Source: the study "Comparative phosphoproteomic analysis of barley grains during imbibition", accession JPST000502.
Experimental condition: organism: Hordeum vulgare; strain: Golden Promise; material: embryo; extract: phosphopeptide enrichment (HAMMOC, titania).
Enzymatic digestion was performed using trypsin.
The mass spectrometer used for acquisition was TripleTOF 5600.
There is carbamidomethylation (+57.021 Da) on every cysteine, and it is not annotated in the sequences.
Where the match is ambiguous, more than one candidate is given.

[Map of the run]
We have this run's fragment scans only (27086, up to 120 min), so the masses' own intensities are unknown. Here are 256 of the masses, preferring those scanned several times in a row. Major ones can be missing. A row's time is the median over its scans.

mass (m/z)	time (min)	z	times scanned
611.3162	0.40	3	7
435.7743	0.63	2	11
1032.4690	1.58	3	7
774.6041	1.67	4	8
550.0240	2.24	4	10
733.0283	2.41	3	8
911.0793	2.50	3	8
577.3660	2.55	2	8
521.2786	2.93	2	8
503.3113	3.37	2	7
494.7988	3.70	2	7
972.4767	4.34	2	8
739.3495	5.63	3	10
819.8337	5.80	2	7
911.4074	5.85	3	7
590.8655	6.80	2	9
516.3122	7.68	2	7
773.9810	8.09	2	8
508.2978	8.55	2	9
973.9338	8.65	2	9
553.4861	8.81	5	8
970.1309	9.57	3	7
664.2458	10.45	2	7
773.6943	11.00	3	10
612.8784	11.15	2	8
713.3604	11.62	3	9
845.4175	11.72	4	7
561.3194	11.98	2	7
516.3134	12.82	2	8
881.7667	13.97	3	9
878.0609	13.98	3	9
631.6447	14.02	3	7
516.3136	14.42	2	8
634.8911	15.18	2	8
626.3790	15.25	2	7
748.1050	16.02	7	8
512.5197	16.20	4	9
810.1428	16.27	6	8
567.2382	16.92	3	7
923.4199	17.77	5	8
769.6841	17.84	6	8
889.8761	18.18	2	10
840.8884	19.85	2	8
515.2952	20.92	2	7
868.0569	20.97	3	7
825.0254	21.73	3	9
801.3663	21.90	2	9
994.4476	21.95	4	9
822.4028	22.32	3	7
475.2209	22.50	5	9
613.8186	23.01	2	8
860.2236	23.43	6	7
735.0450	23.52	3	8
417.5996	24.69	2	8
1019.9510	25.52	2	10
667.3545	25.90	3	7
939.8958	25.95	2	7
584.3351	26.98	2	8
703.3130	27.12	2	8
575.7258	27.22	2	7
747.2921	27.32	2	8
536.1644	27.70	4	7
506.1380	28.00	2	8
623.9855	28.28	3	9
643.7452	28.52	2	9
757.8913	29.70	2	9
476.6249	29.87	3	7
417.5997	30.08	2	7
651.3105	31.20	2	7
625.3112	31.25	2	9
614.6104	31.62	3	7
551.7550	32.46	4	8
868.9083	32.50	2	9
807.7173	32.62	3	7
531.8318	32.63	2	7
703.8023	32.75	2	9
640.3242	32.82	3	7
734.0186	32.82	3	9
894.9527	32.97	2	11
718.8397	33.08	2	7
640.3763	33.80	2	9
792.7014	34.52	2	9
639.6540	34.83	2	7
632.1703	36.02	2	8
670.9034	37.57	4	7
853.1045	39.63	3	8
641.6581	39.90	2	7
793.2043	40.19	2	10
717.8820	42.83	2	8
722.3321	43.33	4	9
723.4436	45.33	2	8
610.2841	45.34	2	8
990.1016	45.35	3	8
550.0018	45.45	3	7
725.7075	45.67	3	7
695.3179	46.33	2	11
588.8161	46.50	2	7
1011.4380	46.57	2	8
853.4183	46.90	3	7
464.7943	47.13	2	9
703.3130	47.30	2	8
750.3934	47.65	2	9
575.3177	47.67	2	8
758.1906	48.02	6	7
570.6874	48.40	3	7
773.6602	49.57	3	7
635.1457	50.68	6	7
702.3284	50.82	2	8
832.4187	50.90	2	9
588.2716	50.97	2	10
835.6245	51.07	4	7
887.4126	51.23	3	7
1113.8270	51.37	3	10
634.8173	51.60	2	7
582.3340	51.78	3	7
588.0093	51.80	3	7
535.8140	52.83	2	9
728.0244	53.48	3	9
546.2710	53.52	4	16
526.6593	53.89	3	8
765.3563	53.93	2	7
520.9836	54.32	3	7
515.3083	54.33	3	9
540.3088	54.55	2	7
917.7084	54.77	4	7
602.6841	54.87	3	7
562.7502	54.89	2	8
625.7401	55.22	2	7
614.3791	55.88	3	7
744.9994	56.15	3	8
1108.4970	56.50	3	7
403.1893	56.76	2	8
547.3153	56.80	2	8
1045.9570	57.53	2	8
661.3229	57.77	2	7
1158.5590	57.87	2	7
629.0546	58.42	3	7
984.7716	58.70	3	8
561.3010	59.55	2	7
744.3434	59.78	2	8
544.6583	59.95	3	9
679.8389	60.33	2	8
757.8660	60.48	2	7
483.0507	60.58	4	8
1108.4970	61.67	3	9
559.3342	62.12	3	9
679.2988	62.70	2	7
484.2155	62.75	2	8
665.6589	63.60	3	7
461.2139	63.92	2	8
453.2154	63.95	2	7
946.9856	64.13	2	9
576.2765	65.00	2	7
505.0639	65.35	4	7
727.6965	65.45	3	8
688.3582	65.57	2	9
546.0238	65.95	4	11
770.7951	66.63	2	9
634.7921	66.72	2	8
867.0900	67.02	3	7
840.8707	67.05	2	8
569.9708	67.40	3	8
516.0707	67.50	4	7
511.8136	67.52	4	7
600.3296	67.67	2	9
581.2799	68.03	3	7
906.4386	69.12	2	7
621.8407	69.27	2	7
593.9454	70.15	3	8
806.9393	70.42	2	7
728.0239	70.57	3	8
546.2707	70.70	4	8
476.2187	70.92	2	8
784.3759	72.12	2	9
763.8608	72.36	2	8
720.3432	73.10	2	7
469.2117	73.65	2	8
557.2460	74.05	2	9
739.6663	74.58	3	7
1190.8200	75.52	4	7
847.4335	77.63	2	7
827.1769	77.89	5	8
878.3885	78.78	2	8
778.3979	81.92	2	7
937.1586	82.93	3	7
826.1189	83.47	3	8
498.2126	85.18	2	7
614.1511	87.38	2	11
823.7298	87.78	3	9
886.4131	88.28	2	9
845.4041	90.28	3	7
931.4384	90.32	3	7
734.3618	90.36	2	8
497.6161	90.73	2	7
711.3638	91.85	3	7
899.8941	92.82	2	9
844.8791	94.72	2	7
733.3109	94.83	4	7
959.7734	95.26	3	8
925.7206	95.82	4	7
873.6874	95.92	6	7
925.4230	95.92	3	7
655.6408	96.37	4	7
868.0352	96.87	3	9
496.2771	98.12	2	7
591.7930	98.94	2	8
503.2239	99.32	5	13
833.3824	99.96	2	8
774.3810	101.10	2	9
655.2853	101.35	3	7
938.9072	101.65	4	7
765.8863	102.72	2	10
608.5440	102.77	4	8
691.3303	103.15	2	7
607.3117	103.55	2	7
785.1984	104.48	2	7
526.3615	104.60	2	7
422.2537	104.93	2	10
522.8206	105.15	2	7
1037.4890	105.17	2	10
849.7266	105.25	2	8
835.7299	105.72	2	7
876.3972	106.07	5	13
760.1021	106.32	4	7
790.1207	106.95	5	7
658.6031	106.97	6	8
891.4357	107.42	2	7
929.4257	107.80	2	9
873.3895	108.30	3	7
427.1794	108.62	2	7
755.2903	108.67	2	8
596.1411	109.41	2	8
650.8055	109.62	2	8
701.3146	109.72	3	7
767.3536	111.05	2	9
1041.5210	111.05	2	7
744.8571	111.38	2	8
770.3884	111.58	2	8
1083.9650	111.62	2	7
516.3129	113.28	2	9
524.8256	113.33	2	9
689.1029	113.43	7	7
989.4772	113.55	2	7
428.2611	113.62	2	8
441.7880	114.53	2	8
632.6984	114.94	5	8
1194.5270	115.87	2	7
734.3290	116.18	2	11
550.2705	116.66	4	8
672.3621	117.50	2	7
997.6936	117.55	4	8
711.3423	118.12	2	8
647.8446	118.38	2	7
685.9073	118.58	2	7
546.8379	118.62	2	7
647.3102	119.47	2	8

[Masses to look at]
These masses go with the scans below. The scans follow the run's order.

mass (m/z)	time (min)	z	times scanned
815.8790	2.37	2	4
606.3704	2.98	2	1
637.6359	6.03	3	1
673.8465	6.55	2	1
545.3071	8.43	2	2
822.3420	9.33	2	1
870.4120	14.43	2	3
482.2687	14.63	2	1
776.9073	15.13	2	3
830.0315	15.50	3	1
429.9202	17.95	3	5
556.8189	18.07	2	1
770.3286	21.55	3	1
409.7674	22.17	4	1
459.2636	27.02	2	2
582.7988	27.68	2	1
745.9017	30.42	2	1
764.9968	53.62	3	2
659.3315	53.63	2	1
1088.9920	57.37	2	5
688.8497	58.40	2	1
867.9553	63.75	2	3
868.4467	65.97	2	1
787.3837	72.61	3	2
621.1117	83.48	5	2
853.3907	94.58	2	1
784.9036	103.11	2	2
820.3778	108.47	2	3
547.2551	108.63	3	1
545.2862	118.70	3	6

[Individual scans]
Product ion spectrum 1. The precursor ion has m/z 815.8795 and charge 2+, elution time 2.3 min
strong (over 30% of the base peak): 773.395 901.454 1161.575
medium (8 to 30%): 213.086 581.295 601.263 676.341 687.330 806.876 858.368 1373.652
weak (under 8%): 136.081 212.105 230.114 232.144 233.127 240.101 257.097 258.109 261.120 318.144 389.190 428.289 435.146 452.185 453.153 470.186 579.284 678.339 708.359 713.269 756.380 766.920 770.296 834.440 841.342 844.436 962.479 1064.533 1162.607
Explained peaks:
int. PD 213.086
a2+ 230.114
y2+ 232.144
b2-H2O+ 240.101
b2+ 258.109
int. PYG 318.144
b4-H2O+ 452.185
b4+ 470.186
y5+ 579.284
y11++ 581.295
int. PDPYGA 601.263
y6+ 676.341
y13++ 687.330
b6-NH3+ 713.269
y7-NH3+ 756.380
b7-NH3+ 770.296
y7+ 773.395
p-H2O++ 806.876
b8-NH3+ 841.342
y8+ 844.436
b8+ 858.368
y9+ 901.454
y10+ 1064.533
y11+ 1161.575
y13+ 1373.652
Top candidate: QEPDPYGAPPPSYGR (confidence 99%)

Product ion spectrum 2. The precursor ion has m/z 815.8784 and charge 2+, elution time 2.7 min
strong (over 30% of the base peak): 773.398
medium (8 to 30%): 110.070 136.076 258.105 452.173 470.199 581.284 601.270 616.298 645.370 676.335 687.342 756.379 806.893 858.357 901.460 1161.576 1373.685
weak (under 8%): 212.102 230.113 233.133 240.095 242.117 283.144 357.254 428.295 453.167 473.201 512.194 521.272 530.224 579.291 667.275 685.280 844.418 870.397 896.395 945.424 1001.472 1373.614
Same precursor as scan 1 and at about the same time. Recurring here: that scan's b8+, y5+, y6+, y7+, y8+, y9+, y11+ and y11++.
Explained peaks:
Imm-Y 136.076
a2+ 230.113
b2-H2O+ 240.095
b2+ 258.105
b4-H2O+ 452.173
b4-NH3+ 453.167
int. PDPY 473.201
int. PDPYG 530.224
y5+ 579.291
y11++ 581.284
y6+ 676.335
y7-NH3+ 756.379
y7+ 773.398
y8+ 844.418
b8+ 858.357
y9+ 901.460
y11+ 1161.576
y13+ 1373.614
Top candidate: QEPDPYGAPPPSYGR (confidence 99%)

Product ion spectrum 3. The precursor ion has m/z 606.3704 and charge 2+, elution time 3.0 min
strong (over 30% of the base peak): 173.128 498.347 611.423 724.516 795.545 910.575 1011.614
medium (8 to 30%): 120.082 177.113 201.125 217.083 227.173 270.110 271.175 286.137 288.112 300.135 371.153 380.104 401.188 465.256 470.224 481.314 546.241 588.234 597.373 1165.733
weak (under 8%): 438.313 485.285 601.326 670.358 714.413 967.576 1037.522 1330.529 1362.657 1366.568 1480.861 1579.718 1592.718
Explained peaks:
a2+ 173.128
b2+ 201.125
int. TD 217.083
y2-NH3+ 271.175
b5-H2O+ 470.224
y4-NH3+ 481.314
y4+ 498.347
p-H2O++ 597.373
b6+ 601.326
y5+ 611.423
b7+ 714.413
y6+ 724.516
y7+ 795.545
y8+ 910.575
y9+ 1011.614
Top candidate: TVTDALLPLLR (confidence 99%)

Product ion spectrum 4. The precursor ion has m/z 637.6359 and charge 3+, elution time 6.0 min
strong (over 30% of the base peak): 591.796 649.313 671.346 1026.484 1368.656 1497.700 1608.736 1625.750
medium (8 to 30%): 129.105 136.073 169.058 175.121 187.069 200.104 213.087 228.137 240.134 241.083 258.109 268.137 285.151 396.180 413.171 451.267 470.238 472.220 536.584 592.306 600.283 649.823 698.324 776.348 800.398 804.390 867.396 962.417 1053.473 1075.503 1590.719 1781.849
Explained peaks:
Imm-Y 136.073
b2-H2O+ 169.058
y1+ 175.121
b2+ 187.069
int. QE 258.109
b4-H2O+ 396.180
y3+ 451.267
y9++ 591.796
y10++ 649.313
y5+ 671.346
y6+ 800.398
y13-H2O++ 804.390
b8-H2O+ 867.396
y8+ 1026.484
y11+ 1368.656
y12+ 1497.700
y13-NH3+ 1608.736
y13+ 1625.750
y15+ 1781.849
Top candidate: EGVQEADRPEEGYYIR (confidence 99%)

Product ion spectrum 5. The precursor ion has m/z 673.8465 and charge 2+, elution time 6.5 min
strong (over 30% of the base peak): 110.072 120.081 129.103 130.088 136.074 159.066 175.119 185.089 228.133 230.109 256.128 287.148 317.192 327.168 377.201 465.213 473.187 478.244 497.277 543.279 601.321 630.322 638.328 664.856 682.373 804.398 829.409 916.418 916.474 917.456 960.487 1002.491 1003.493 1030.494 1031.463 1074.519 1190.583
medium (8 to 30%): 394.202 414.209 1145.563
Explained peaks:
Imm-F 120.081
y1+ 175.119
b2+ 185.089
a3+ 228.133
b3+ 256.128
y3+ 317.192
b4+ 327.168
y5+ 543.279
y6-NH3+ 682.373
b8+ 804.398
y8-NH3+ 916.474
a10+ 1002.491
y9-NH3+ 1003.493
b10+ 1030.494
y10-NH3+ 1074.519
y11-NH3+ 1145.563
Top candidate: (+42.01)-AAAASSFRPEAAR (confidence 99%)

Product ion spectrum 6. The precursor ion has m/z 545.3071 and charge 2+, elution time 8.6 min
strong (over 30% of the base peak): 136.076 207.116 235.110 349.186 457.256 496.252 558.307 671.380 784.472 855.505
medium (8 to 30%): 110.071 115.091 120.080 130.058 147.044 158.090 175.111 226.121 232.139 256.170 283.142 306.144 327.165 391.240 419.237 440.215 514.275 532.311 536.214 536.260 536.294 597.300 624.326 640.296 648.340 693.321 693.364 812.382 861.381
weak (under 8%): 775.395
Explained peaks:
Imm-Y 136.076
y1-NH3+ 158.090
a2+ 207.116
int. PQ 226.121
y2+ 232.139
b2+ 235.110
int. PQG 283.142
b3+ 306.144
int. TPQ 327.165
b4+ 419.237
y4+ 457.256
b5+ 532.311
p-H2O++ 536.294
y5+ 558.307
y6+ 671.380
y7+ 784.472
y8+ 855.505
Top candidate: YAALLTPQGR (confidence 99%)

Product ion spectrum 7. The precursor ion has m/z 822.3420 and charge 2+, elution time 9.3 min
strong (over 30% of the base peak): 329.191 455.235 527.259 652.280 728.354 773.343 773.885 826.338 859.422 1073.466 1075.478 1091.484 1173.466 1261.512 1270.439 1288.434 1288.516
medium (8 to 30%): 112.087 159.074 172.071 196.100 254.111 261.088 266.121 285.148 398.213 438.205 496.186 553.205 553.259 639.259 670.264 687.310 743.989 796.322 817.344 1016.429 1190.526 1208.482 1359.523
Explained peaks:
Imm-R-NH3 112.087
b2+ 172.071
int. EM 261.088
y3+ 329.191
y4-H3PO4+ 398.213
y5-H3PO4+ 455.235
y4+ 496.186
y5+ 553.205
y6+ 652.280
b7-NH3+ 670.264
y8-H3PO4+ 728.354
p-H3PO4++ 773.343
y8+ 826.338
y9-H3PO4+ 859.422
b11-H2O+ 1073.466
y11-H3PO4+ 1075.478
b11+ 1091.484
y11+ 1173.466
y12-H3PO4+ 1190.526
y13+ 1359.523
Top candidate: GNLADSEMSSVGS(+79.97)PGR (confidence 99%)

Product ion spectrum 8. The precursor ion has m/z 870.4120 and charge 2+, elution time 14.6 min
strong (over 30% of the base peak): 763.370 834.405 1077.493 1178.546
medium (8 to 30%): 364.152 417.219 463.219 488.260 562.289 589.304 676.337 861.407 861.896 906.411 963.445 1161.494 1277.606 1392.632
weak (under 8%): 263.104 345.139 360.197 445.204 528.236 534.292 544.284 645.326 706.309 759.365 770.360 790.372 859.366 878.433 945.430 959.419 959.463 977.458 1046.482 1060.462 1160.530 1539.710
Explained peaks:
int. FD 263.104
int. TNE 345.139
y3+ 360.197
int. TFD 364.152
y4+ 417.219
b4-H2O+ 445.204
b4+ 463.219
y5+ 488.260
a5+ 534.292
b5-H2O+ 544.284
b5+ 562.289
y6+ 589.304
b6-H2O+ 645.326
y7+ 676.337
b7-H2O+ 759.365
y8+ 763.370
y15++ 770.360
y9+ 834.405
p-H2O++ 861.407
p-NH3++ 861.896
b8+ 906.411
y10-H2O+ 945.430
b9-H2O+ 959.463
y10+ 963.445
b9+ 977.458
b10-H2O+ 1046.482
y11-NH3+ 1060.462
y11+ 1077.493
y12-H2O+ 1160.530
y12-NH3+ 1161.494
y12+ 1178.546
y13+ 1277.606
y14+ 1392.632
y15+ 1539.710
Top candidate: VTFDVTNEASSTAGGQR (confidence 99%)

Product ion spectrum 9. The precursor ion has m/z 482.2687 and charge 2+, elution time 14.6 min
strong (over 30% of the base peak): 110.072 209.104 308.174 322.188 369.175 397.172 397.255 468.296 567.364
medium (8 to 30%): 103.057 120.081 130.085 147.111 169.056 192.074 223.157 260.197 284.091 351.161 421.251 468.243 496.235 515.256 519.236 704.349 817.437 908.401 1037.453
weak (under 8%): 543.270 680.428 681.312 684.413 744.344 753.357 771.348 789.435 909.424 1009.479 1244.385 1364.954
Explained peaks:
Imm-H 110.072
y1-NH3+ 130.085
y1+ 147.111
int. AH 209.104
y2+ 260.197
b3+ 284.091
int. VAH 308.174
int. AHI 322.188
a4+ 369.175
b4+ 397.172
y3+ 397.255
a5+ 468.243
y4+ 468.296
b5+ 496.235
y5+ 567.364
b7+ 704.349
b8+ 817.437
Top candidate: (-17.03)-QGDLVAHIK (confidence 99%)

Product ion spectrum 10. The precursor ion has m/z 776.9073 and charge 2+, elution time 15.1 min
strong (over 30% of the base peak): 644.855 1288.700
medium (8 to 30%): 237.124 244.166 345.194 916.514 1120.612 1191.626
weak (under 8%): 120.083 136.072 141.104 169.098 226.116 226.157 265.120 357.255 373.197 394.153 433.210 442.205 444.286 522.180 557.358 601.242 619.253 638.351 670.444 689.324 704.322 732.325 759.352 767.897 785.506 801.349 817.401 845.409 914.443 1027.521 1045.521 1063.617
Explained peaks:
Imm-F 120.083
int. PA-CO 141.104
int. PA 169.098
y2-H2O+ 226.157
a2+ 237.124
y2+ 244.166
b2+ 265.120
y3+ 357.255
b4+ 433.210
y4+ 444.286
y5+ 557.358
int. PAGFMD 619.253
y12++ 644.855
y6+ 670.444
p-H2O++ 767.897
y8+ 916.514
y10+ 1120.612
y11+ 1191.626
y12+ 1288.700
Top candidate: TYPAGFMDIISIPK (confidence 99%)

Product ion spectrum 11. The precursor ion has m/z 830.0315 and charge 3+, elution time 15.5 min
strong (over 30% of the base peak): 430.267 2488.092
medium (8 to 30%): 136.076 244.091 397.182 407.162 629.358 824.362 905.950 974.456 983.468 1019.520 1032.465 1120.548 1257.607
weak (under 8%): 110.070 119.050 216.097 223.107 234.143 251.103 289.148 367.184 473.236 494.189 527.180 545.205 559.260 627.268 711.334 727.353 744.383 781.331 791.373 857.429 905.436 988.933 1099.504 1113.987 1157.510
Explained peaks:
Imm-H 110.070
Imm-Y 136.076
int. SY-CO 223.107
y2+ 234.143
b3-H2O+ 244.091
int. SY 251.103
b4-H2O+ 407.162
y4+ 430.267
y9-NH3++ 473.236
b5-H2O+ 494.189
y6+ 629.358
y7-NH3+ 727.353
y7+ 744.383
y15-NH3++ 791.373
p-NH3+++ 824.362
y17++ 905.436
y19-H3PO4++ 983.468
y18++ 988.933
y10+ 1019.520
y19++ 1032.465
y20++ 1113.987
y11+ 1120.548
y21++ 1157.510
y12+ 1257.607
Top candidate: SSSYSS(+79.97)PNNLNHTGAFDAQPVSK (confidence 95%)

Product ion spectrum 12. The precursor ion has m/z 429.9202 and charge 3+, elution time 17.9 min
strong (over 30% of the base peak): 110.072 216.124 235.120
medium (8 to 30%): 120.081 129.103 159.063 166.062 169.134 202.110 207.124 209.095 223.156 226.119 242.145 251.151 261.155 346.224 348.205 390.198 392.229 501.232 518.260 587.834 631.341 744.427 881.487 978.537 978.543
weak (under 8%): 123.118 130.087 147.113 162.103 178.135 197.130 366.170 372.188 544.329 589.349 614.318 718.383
Explained peaks:
Imm-H 110.072
y1-H2O+ 129.103
y1-NH3+ 130.087
y1+ 147.113
y2+ 261.155
int. PHI 348.205
y3-H2O+ 372.188
y3+ 390.198
y4-NH3+ 501.232
y4+ 518.260
b5+ 544.329
y10++ 587.834
int. PHIIQ 589.349
y5-NH3+ 614.318
y5+ 631.341
y6+ 744.427
y7+ 881.487
y8+ 978.537
Top candidate: LPVPHIIQENK (confidence 99%)

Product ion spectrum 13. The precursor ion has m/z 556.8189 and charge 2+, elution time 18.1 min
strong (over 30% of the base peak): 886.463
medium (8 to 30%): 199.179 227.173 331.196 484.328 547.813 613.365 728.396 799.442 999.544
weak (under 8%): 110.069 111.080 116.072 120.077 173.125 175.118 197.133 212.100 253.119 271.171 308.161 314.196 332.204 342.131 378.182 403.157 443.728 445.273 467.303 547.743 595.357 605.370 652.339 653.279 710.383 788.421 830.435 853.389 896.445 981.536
Explained peaks:
y1+ 175.118
a2+ 199.179
b2+ 227.173
int. DEP 342.131
y8++ 443.728
y4-NH3+ 467.303
y4+ 484.328
p-H2O++ 547.813
y5-H2O+ 595.357
y5+ 613.365
y6-H2O+ 710.383
y6+ 728.396
y7+ 799.442
y8+ 886.463
y9-H2O+ 981.536
y9+ 999.544
Top candidate: ILSADEPVLR (confidence 99%)

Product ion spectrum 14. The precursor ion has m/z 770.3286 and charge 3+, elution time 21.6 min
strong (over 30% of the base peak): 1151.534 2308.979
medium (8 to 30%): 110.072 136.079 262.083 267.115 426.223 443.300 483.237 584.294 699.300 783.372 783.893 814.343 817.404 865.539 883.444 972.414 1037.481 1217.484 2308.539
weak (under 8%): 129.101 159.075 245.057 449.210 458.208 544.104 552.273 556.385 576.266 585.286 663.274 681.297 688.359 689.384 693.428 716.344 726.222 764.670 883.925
Explained peaks:
Imm-H 110.072
y1-H2O+ 129.101
b2-NH3+ 245.057
b2+ 262.083
y4+ 443.300
b4+ 544.104
y5+ 556.385
y6+ 693.428
b6-H2O+ 726.222
y14++ 783.372
y8+ 865.539
y16++ 883.444
p+ 2308.979
Top candidate: M(+15.99)NS(+79.97)DSIYDMSGM(+15.99)TAHLPAKK (confidence 45%); else M(+15.99)NS(+79.97)DSIYDM(+15.99)SGMTAHLPAKK (confidence 45%); else other (confidence 10%)
The fragments leave the site open.

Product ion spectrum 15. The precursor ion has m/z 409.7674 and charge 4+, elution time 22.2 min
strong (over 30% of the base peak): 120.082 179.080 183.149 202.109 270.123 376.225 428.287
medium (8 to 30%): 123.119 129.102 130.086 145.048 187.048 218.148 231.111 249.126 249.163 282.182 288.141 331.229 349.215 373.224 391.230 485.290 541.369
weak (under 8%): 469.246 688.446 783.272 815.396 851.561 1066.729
Explained peaks:
y1-H2O+ 129.102
y1-NH3+ 130.086
y2+ 218.148
int. PLA 282.182
y3+ 331.229
y4+ 428.287
y5+ 541.369
Top candidate: KILKILSQNGIPLAK (confidence 90%)

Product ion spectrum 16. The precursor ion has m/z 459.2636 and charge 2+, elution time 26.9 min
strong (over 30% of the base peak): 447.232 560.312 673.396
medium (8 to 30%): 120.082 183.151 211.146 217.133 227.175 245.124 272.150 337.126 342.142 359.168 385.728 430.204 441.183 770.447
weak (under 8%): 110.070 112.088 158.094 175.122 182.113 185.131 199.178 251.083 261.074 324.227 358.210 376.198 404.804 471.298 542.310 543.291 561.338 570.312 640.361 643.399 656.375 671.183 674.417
Explained peaks:
Imm-F 120.082
y1-NH3+ 158.094
y1+ 175.122
int. LL-CO 199.178
a2+ 217.133
int. LL 227.175
b2+ 245.124
y5-NH3++ 272.150
int. PLL 324.227
b3+ 358.210
y3-NH3+ 359.168
y3+ 376.198
y7++ 385.728
y4-NH3+ 430.204
y4+ 447.232
b4+ 471.298
y5-H2O+ 542.310
y5-NH3+ 543.291
y5+ 560.312
b6+ 656.375
y6+ 673.396
y7+ 770.447
Top candidate: FPLLANSR (confidence 99%)

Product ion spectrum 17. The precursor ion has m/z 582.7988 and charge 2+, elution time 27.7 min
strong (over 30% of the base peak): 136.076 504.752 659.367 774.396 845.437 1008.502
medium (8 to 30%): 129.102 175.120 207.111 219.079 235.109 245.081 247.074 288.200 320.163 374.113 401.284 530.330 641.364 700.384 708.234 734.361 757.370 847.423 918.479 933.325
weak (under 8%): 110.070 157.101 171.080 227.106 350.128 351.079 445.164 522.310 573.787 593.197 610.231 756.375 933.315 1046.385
Explained peaks:
a2+ 129.102
Imm-Y 136.076
y1+ 175.120
int. YA-CO 207.111
int. YA 235.109
y2+ 288.200
b3+ 320.163
y3+ 401.284
y8++ 504.752
y4+ 530.330
p-H2O++ 573.787
y5-H2O+ 641.364
y5+ 659.367
y6-H2O+ 756.375
y6-NH3+ 757.370
y6+ 774.396
y7+ 845.437
y8+ 1008.502
Top candidate: GVYADEEILR (confidence 99%)

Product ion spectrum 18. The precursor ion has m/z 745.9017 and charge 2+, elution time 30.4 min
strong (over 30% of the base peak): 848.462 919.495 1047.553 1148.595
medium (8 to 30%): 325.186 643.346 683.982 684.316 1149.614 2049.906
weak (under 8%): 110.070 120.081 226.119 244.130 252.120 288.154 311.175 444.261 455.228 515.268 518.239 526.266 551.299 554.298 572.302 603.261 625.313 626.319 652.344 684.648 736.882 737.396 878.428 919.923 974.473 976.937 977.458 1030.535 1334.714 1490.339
Explained peaks:
Imm-F 120.081
b3-H2O+ 226.119
b3+ 244.130
int. SVT 288.154
b4-H2O+ 325.186
y10-H2O++ 515.268
y5+ 551.299
b6-H2O+ 554.298
b6+ 572.302
b7-NH3+ 626.319
b7+ 643.346
y6+ 652.344
p-H2O++ 736.882
p-NH3++ 737.396
y8+ 848.462
y9+ 919.495
y10-NH3+ 1030.535
y10+ 1047.553
y11+ 1148.595
y13+ 1334.714
Top candidate: GVSVTQAPVTATGFR (confidence 99%)

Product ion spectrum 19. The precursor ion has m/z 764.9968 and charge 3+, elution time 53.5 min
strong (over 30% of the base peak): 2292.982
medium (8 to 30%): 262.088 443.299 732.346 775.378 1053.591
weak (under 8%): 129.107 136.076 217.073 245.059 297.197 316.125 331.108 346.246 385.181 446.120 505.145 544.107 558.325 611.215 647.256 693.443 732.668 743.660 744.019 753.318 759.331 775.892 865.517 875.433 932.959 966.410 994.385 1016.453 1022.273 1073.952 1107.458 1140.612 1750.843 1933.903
Explained peaks:
Imm-Y 136.076
b2-NH3+ 245.059
b2+ 262.088
b3-H3PO4+ 331.108
y3+ 346.246
y4+ 443.299
b4+ 544.107
y6+ 693.443
p-H3PO4+++ 732.346
p-CH4SO+++ 743.660
p-NH3+++ 759.331
y14++ 775.378
y8+ 865.517
y16++ 875.433
y17++ 932.959
y18++ 1016.453
y10+ 1053.591
b19++ 1073.952
y11+ 1140.612
y18-H3PO4+ 1933.903
p+ 2292.982
Top candidate: M(+15.99)NS(+79.97)DSIYDMSGMTAHLPAKK (confidence 98%)

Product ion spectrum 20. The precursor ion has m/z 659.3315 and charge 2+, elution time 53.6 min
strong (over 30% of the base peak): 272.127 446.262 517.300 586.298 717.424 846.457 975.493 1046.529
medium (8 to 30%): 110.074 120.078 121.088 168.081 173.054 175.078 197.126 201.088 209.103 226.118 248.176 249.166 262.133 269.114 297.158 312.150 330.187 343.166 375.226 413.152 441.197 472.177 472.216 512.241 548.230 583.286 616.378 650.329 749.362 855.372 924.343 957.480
Explained peaks:
b2+ 173.054
int. AE 201.088
b3+ 272.127
b4+ 343.166
y3+ 375.226
y4+ 446.262
y5+ 517.300
y6+ 616.378
p-H2O++ 650.329
y7+ 717.424
y8+ 846.457
y9-H2O+ 957.480
y9+ 975.493
y10+ 1046.529
Top candidate: GDVAEETVAALDK (confidence 99%)

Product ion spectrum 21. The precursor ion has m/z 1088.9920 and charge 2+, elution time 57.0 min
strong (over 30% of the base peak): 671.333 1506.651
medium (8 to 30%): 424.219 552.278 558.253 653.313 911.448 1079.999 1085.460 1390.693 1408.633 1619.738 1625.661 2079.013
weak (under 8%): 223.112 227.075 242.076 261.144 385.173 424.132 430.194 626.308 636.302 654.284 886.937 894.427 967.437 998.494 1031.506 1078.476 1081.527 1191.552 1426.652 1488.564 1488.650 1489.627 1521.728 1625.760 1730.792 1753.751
Explained peaks:
y3+ 424.219
b5+ 430.194
y4+ 552.278
b6+ 558.253
b7-H2O+ 653.313
b7+ 671.333
y7-NH3+ 894.427
y7+ 911.448
y16++ 967.437
b10+ 998.494
y8+ 1078.476
p-H2O++ 1079.999
b11-H2O+ 1081.527
y12-H2O+ 1488.650
y12-NH3+ 1489.627
y12+ 1506.651
y13+ 1619.738
y14-NH3+ 1730.792
b16+ 1753.751
Top candidate: AGDSVQLPTETS(+79.97)PYVQYNK (confidence 60%); else AGDSVQLPTET(+79.97)SPYVQYNK (confidence 30%)
The fragments leave the site open.

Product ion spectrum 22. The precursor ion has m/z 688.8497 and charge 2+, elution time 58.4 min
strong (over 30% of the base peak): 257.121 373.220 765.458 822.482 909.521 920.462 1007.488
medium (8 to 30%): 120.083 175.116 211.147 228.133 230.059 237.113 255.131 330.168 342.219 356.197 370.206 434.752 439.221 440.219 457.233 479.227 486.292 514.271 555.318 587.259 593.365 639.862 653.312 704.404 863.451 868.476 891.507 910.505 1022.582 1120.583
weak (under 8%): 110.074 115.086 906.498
Explained peaks:
a2+ 115.086
y1+ 175.116
int. NL 228.133
b3+ 257.121
y3-NH3+ 356.197
b4+ 370.206
y3+ 373.220
b5-H2O+ 439.221
b5-NH3+ 440.219
b5+ 457.233
b6+ 514.271
y5-H3PO4+ 555.318
p-H3PO4++ 639.862
y5+ 653.312
y7-H3PO4+ 765.458
y8-H3PO4+ 822.482
y7+ 863.451
b10-H3PO4+ 906.498
y9-H3PO4+ 909.521
y8+ 920.462
y9+ 1007.488
y10-H3PO4+ 1022.582
y10+ 1120.583
Top candidate: AANLSGPLS(+79.97)LPTR (confidence 99%)

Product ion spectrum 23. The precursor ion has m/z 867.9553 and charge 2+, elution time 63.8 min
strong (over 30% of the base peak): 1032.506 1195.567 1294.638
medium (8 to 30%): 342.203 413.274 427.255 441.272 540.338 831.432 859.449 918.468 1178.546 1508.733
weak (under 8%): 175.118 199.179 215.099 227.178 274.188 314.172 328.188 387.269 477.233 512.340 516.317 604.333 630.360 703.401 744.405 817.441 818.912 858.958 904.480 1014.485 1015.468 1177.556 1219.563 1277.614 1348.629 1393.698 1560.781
Explained peaks:
y1+ 175.118
a2+ 199.179
b2+ 227.178
y2+ 274.188
int. DVV 314.172
int. LDV 328.188
b3+ 342.203
y3+ 387.269
a4+ 413.274
int. LDVV 427.255
b4+ 441.272
int. DVVY 477.233
y4+ 516.317
b5+ 540.338
y5+ 630.360
b6+ 703.401
y6+ 744.405
b7+ 817.441
y7+ 831.432
p-H2O++ 858.958
p-NH3++ 859.449
b8+ 904.480
y8+ 918.468
y9-H2O+ 1014.485
y9-NH3+ 1015.468
y9+ 1032.506
y10-H2O+ 1177.556
y10-NH3+ 1178.546
y10+ 1195.567
y11-NH3+ 1277.614
y11+ 1294.638
b12+ 1348.629
y12+ 1393.698
y13+ 1508.733
b14+ 1560.781
Top candidate: LLDVVYNSSNNELVR (confidence 99%)

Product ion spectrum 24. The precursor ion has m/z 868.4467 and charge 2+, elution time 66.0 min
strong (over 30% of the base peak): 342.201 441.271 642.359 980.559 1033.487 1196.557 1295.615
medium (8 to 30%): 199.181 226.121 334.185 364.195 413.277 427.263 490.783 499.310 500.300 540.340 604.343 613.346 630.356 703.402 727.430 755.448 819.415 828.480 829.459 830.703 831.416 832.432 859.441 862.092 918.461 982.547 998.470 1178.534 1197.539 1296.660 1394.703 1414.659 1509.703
Against scan 23, the neutral mass is about 0.98 Da heavier. Shared peaks include scan 23's b3+, b4+, b5+, b6+, y5+, y7+ and y8+. Moved by the same mass: scan 23's y9+ to 1033.487, y10+ to 1196.557, y11+ to 1295.615, y12+ to 1394.703, y13+ to 1509.703.
Explained peaks:
a2+ 199.181
b3+ 342.201
a4+ 413.277
b4+ 441.271
b5+ 540.340
y5+ 630.356
b6+ 703.402
y7+ 831.416
p-H2O++ 859.441
y8+ 918.461
y9+ 1033.487
y10-H2O+ 1178.534
y10+ 1196.557
y11+ 1295.615
y12+ 1394.703
y13+ 1509.703
Top candidate: LLDVVYN(+0.98)SSNNELVR (confidence 99%)

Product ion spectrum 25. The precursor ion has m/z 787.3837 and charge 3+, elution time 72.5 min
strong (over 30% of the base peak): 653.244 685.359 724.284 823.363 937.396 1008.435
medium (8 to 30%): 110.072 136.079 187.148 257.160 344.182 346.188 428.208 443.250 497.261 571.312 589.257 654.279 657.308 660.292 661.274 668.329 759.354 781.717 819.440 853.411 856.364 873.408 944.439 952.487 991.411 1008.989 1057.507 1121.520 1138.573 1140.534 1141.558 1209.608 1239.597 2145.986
Explained peaks:
a2+ 187.148
b3+ 344.182
y3+ 346.188
b4+ 443.250
b5+ 571.312
y5+ 653.244
y6-CH4SO+ 660.292
b6-NH3+ 668.329
b6+ 685.359
y6+ 724.284
y7-CH4SO+ 759.354
p-NH3+++ 781.717
y7+ 823.363
y8+ 937.396
y9-CH4SO+ 944.439
y9-NH3+ 991.411
y9+ 1008.435
y19++ 1008.989
y10+ 1121.520
b11+ 1140.534
b12+ 1239.597
y20+ 2145.986
Top candidate: TIEVQNPATGEVLANVACM(+15.99)GNR (confidence 99%)

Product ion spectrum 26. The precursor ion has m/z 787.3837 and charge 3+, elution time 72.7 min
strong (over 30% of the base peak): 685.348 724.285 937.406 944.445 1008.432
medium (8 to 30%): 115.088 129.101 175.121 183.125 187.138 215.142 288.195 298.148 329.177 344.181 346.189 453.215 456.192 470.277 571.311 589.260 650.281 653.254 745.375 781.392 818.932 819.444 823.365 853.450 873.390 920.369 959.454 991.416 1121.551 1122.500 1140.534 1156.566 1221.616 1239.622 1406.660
The same precursor as scan 25 and at about the same time. The peaks in common include scan 25's b11+, b12+, y3+, y5+, y6+, y7+, y8+ and y9+.
Explained peaks:
y1+ 175.121
b2+ 215.142
b3+ 344.181
y3+ 346.189
b5+ 571.311
y5+ 653.254
b6+ 685.348
y6+ 724.285
p-H2O+++ 781.392
y7+ 823.365
b8+ 853.450
y8-NH3+ 920.369
y8+ 937.406
y9-CH4SO+ 944.445
y18++ 959.454
y9-NH3+ 991.416
y9+ 1008.432
y21-NH3++ 1121.551
b11+ 1140.534
b12-H2O+ 1221.616
b12+ 1239.622
y13+ 1406.660
Top candidate: TIEVQNPATGEVLANVACM(+15.99)GNR (confidence 99%)

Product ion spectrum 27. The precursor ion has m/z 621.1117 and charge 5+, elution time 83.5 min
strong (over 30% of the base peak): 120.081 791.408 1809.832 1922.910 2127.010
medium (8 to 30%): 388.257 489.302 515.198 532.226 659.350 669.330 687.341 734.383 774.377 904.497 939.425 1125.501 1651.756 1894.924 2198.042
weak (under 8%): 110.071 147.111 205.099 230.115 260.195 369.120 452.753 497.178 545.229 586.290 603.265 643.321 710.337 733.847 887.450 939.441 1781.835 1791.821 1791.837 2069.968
Explained peaks:
Imm-H 110.071
Imm-F 120.081
y1+ 147.111
int. FG 205.099
int. TAG 230.115
y2+ 260.195
y4+ 388.257
y9++ 452.753
y5+ 489.302
b6+ 586.290
a7+ 659.350
b7-H2O+ 669.330
b7+ 687.341
b14++ 733.847
y7+ 734.383
y8-NH3+ 774.377
y8+ 791.408
y9-NH3+ 887.450
y9+ 904.497
b9+ 939.425
b11+ 1125.501
b16+ 1651.756
a18+ 1781.835
b18-H2O+ 1791.821
b18+ 1809.832
a19+ 1894.924
b19+ 1922.910
b20+ 2069.968
b21+ 2127.010
b22+ 2198.042
Top candidate: ARETAGTHDADRGQQGTGLFGALGNMTGAIK (confidence 99%)

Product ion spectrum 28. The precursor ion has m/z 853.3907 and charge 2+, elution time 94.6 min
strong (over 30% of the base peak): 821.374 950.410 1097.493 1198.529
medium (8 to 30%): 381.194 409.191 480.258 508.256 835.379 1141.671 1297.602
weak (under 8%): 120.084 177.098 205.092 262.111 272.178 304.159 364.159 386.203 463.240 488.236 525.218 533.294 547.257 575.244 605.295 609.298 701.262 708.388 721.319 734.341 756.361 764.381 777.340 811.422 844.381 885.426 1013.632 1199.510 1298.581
Explained peaks:
Imm-F 120.084
y2+ 304.159
a4+ 381.194
y3-NH3+ 386.203
b4+ 409.191
b5+ 508.256
y5+ 605.295
b6+ 609.298
y6+ 734.341
b7+ 756.361
y7+ 821.374
p-H2O++ 844.381
b8+ 885.426
y8+ 950.410
y9+ 1097.493
y10+ 1198.529
y11+ 1297.602
Top candidate: GFGFVTFESEDSVER (confidence 99%)

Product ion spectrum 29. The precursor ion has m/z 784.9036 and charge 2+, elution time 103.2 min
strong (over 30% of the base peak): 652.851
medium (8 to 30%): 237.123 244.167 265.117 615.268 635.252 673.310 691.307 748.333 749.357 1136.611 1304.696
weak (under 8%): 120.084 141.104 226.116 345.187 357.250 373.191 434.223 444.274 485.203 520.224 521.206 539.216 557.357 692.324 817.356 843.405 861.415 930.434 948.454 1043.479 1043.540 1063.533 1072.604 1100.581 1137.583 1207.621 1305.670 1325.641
Relative to scan 10, the neutral mass is about 15.99 Da heavier. Shared peaks include scan 10's b2+, y2+, y3+, y4+ and y5+. Shifted by that mass, divided by the ion's charge: scan 10's y10+ to 1136.611, y11+ to 1207.621, y12+ to 1304.696, y12++ to 652.851.
Explained peaks:
a2+ 237.123
y2+ 244.167
b2+ 265.117
y3+ 357.250
y4+ 444.274
int. PAGFM(+15.99) 520.224
y5+ 557.357
int. PAGFM(+15.99)D 635.252
y12++ 652.851
y10-CH4SO+ 1072.604
y10+ 1136.611
y11+ 1207.621
y12+ 1304.696
b12+ 1325.641
Top candidate: TYPAGFM(+15.99)DIISIPK (confidence 99%)

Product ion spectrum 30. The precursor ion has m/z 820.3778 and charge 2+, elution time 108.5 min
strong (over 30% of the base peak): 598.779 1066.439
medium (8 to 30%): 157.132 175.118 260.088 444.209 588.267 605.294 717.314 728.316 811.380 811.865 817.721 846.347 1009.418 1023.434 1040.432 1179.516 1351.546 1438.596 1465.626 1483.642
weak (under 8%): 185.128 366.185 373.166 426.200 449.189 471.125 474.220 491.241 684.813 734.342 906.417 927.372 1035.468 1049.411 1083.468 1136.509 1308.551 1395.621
Explained peaks:
a2+ 157.132
y1+ 175.118
b2+ 185.128
int. SGD 260.088
b5-H2O+ 426.200
b5+ 444.209
y3-NH3+ 474.220
y3+ 491.241
y4-NH3+ 588.267
y9++ 598.779
y4+ 605.294
y11++ 684.813
y5-NH3+ 717.314
y12++ 728.316
y5+ 734.342
p-H2O++ 811.380
p-NH3++ 811.865
y6-NH3+ 846.347
b9+ 906.417
y7-NH3+ 1009.418
b10+ 1035.468
y8-NH3+ 1066.439
y8+ 1083.468
y9-NH3+ 1179.516
y11-NH3+ 1351.546
y12-NH3+ 1438.596
b13+ 1465.626
Top candidate: ALSGDLGYEENCRR (confidence 99%)

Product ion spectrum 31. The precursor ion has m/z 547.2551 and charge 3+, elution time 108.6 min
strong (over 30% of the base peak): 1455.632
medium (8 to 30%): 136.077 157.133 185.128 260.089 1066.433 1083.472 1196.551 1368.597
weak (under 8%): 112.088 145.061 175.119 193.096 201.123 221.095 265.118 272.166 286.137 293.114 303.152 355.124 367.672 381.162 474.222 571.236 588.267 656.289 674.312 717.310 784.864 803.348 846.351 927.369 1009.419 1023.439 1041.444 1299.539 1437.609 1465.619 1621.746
The same neutral mass as scan 30, at another charge and at about the same time. Shared peaks include scan 30's b2+, b13+, y1+ and y8+.
Explained peaks:
Imm-R-NH3 112.088
Imm-Y 136.077
int. SG 145.061
a2+ 157.133
y1+ 175.119
b2+ 185.128
int. LS 201.123
int. SGD 260.089
int. YE-CO 265.118
int. GDL 286.137
int. YE 293.114
y4++ 303.152
y5++ 367.672
y3-NH3+ 474.222
y4-NH3+ 588.267
y10++ 656.289
y5-NH3+ 717.310
y13++ 784.864
y6-NH3+ 846.351
y7-NH3+ 1009.419
y8-NH3+ 1066.433
y8+ 1083.472
y9+ 1196.551
y11+ 1368.597
y12-H2O+ 1437.609
y12+ 1455.632
b13+ 1465.619
Top candidate: ALSGDLGYEENCRR (confidence 99%)

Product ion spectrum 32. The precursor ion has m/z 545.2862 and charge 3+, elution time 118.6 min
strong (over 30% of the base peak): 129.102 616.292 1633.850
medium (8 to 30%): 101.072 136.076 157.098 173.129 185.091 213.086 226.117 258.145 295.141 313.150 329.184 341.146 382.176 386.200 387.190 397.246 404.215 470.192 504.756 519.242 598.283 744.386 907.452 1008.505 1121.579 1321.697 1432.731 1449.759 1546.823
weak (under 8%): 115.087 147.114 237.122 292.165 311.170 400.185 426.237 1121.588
Explained peaks:
Imm-Q 101.072
y1-H2O+ 129.102
Imm-Y 136.076
y1+ 147.114
a2+ 157.098
b2+ 185.091
int. PD 213.086
int. PQ 226.117
y2-H2O+ 258.145
int. YK 292.165
b3-H2O+ 295.141
int. QSI-H2O 311.170
b3+ 313.150
int. QSI 329.184
int. PDQ 341.146
b4-H2O+ 382.176
y3-H2O+ 386.200
y3-NH3+ 387.190
b4+ 400.185
y3+ 404.215
int. PQSI 426.237
int. PDQE 470.192
y8++ 504.756
y4+ 519.242
y5-H2O+ 598.283
y5+ 616.292
y6+ 744.386
y7+ 907.452
y8+ 1008.505
y9+ 1121.579
y11+ 1321.697
y12-NH3+ 1432.731
y12+ 1449.759
y13+ 1546.823
p+ 1633.850
Top candidate: SPQSIITYKPDQEK (confidence 99%)

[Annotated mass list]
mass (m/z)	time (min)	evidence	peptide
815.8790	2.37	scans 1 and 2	QEPDPYGAPPPSYGR
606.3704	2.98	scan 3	TVTDALLPLLR
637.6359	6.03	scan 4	EGVQEADRPEEGYYIR
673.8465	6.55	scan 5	(+42.01)-AAAASSFRPEAAR
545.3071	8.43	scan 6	YAALLTPQGR
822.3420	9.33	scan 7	GNLADSEMSSVGS(+79.97)PGR
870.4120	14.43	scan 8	VTFDVTNEASSTAGGQR
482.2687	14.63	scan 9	(-17.03)-QGDLVAHIK
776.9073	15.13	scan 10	TYPAGFMDIISIPK
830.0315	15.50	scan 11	SSSYSS(+79.97)PNNLNHTGAFDAQPVSK
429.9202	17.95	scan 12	LPVPHIIQENK
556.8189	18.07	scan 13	ILSADEPVLR
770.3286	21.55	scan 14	M(+15.99)NS(+79.97)DSIYDMSGM(+15.99)TAHLPAKK (site uncertain)
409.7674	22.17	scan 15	KILKILSQNGIPLAK
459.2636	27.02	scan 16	FPLLANSR
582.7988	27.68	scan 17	GVYADEEILR
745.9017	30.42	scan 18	GVSVTQAPVTATGFR
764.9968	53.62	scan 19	M(+15.99)NS(+79.97)DSIYDMSGMTAHLPAKK
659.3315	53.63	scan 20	GDVAEETVAALDK
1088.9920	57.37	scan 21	AGDSVQLPTETS(+79.97)PYVQYNK (site uncertain)
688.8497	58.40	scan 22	AANLSGPLS(+79.97)LPTR
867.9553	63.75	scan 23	LLDVVYNSSNNELVR
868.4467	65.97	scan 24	LLDVVYN(+0.98)SSNNELVR
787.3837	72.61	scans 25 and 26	TIEVQNPATGEVLANVACM(+15.99)GNR
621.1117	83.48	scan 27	ARETAGTHDADRGQQGTGLFGALGNMTGAIK
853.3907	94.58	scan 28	GFGFVTFESEDSVER
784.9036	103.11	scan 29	TYPAGFM(+15.99)DIISIPK
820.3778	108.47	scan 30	ALSGDLGYEENCRR
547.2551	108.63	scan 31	ALSGDLGYEENCRR
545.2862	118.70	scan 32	SPQSIITYKPDQEK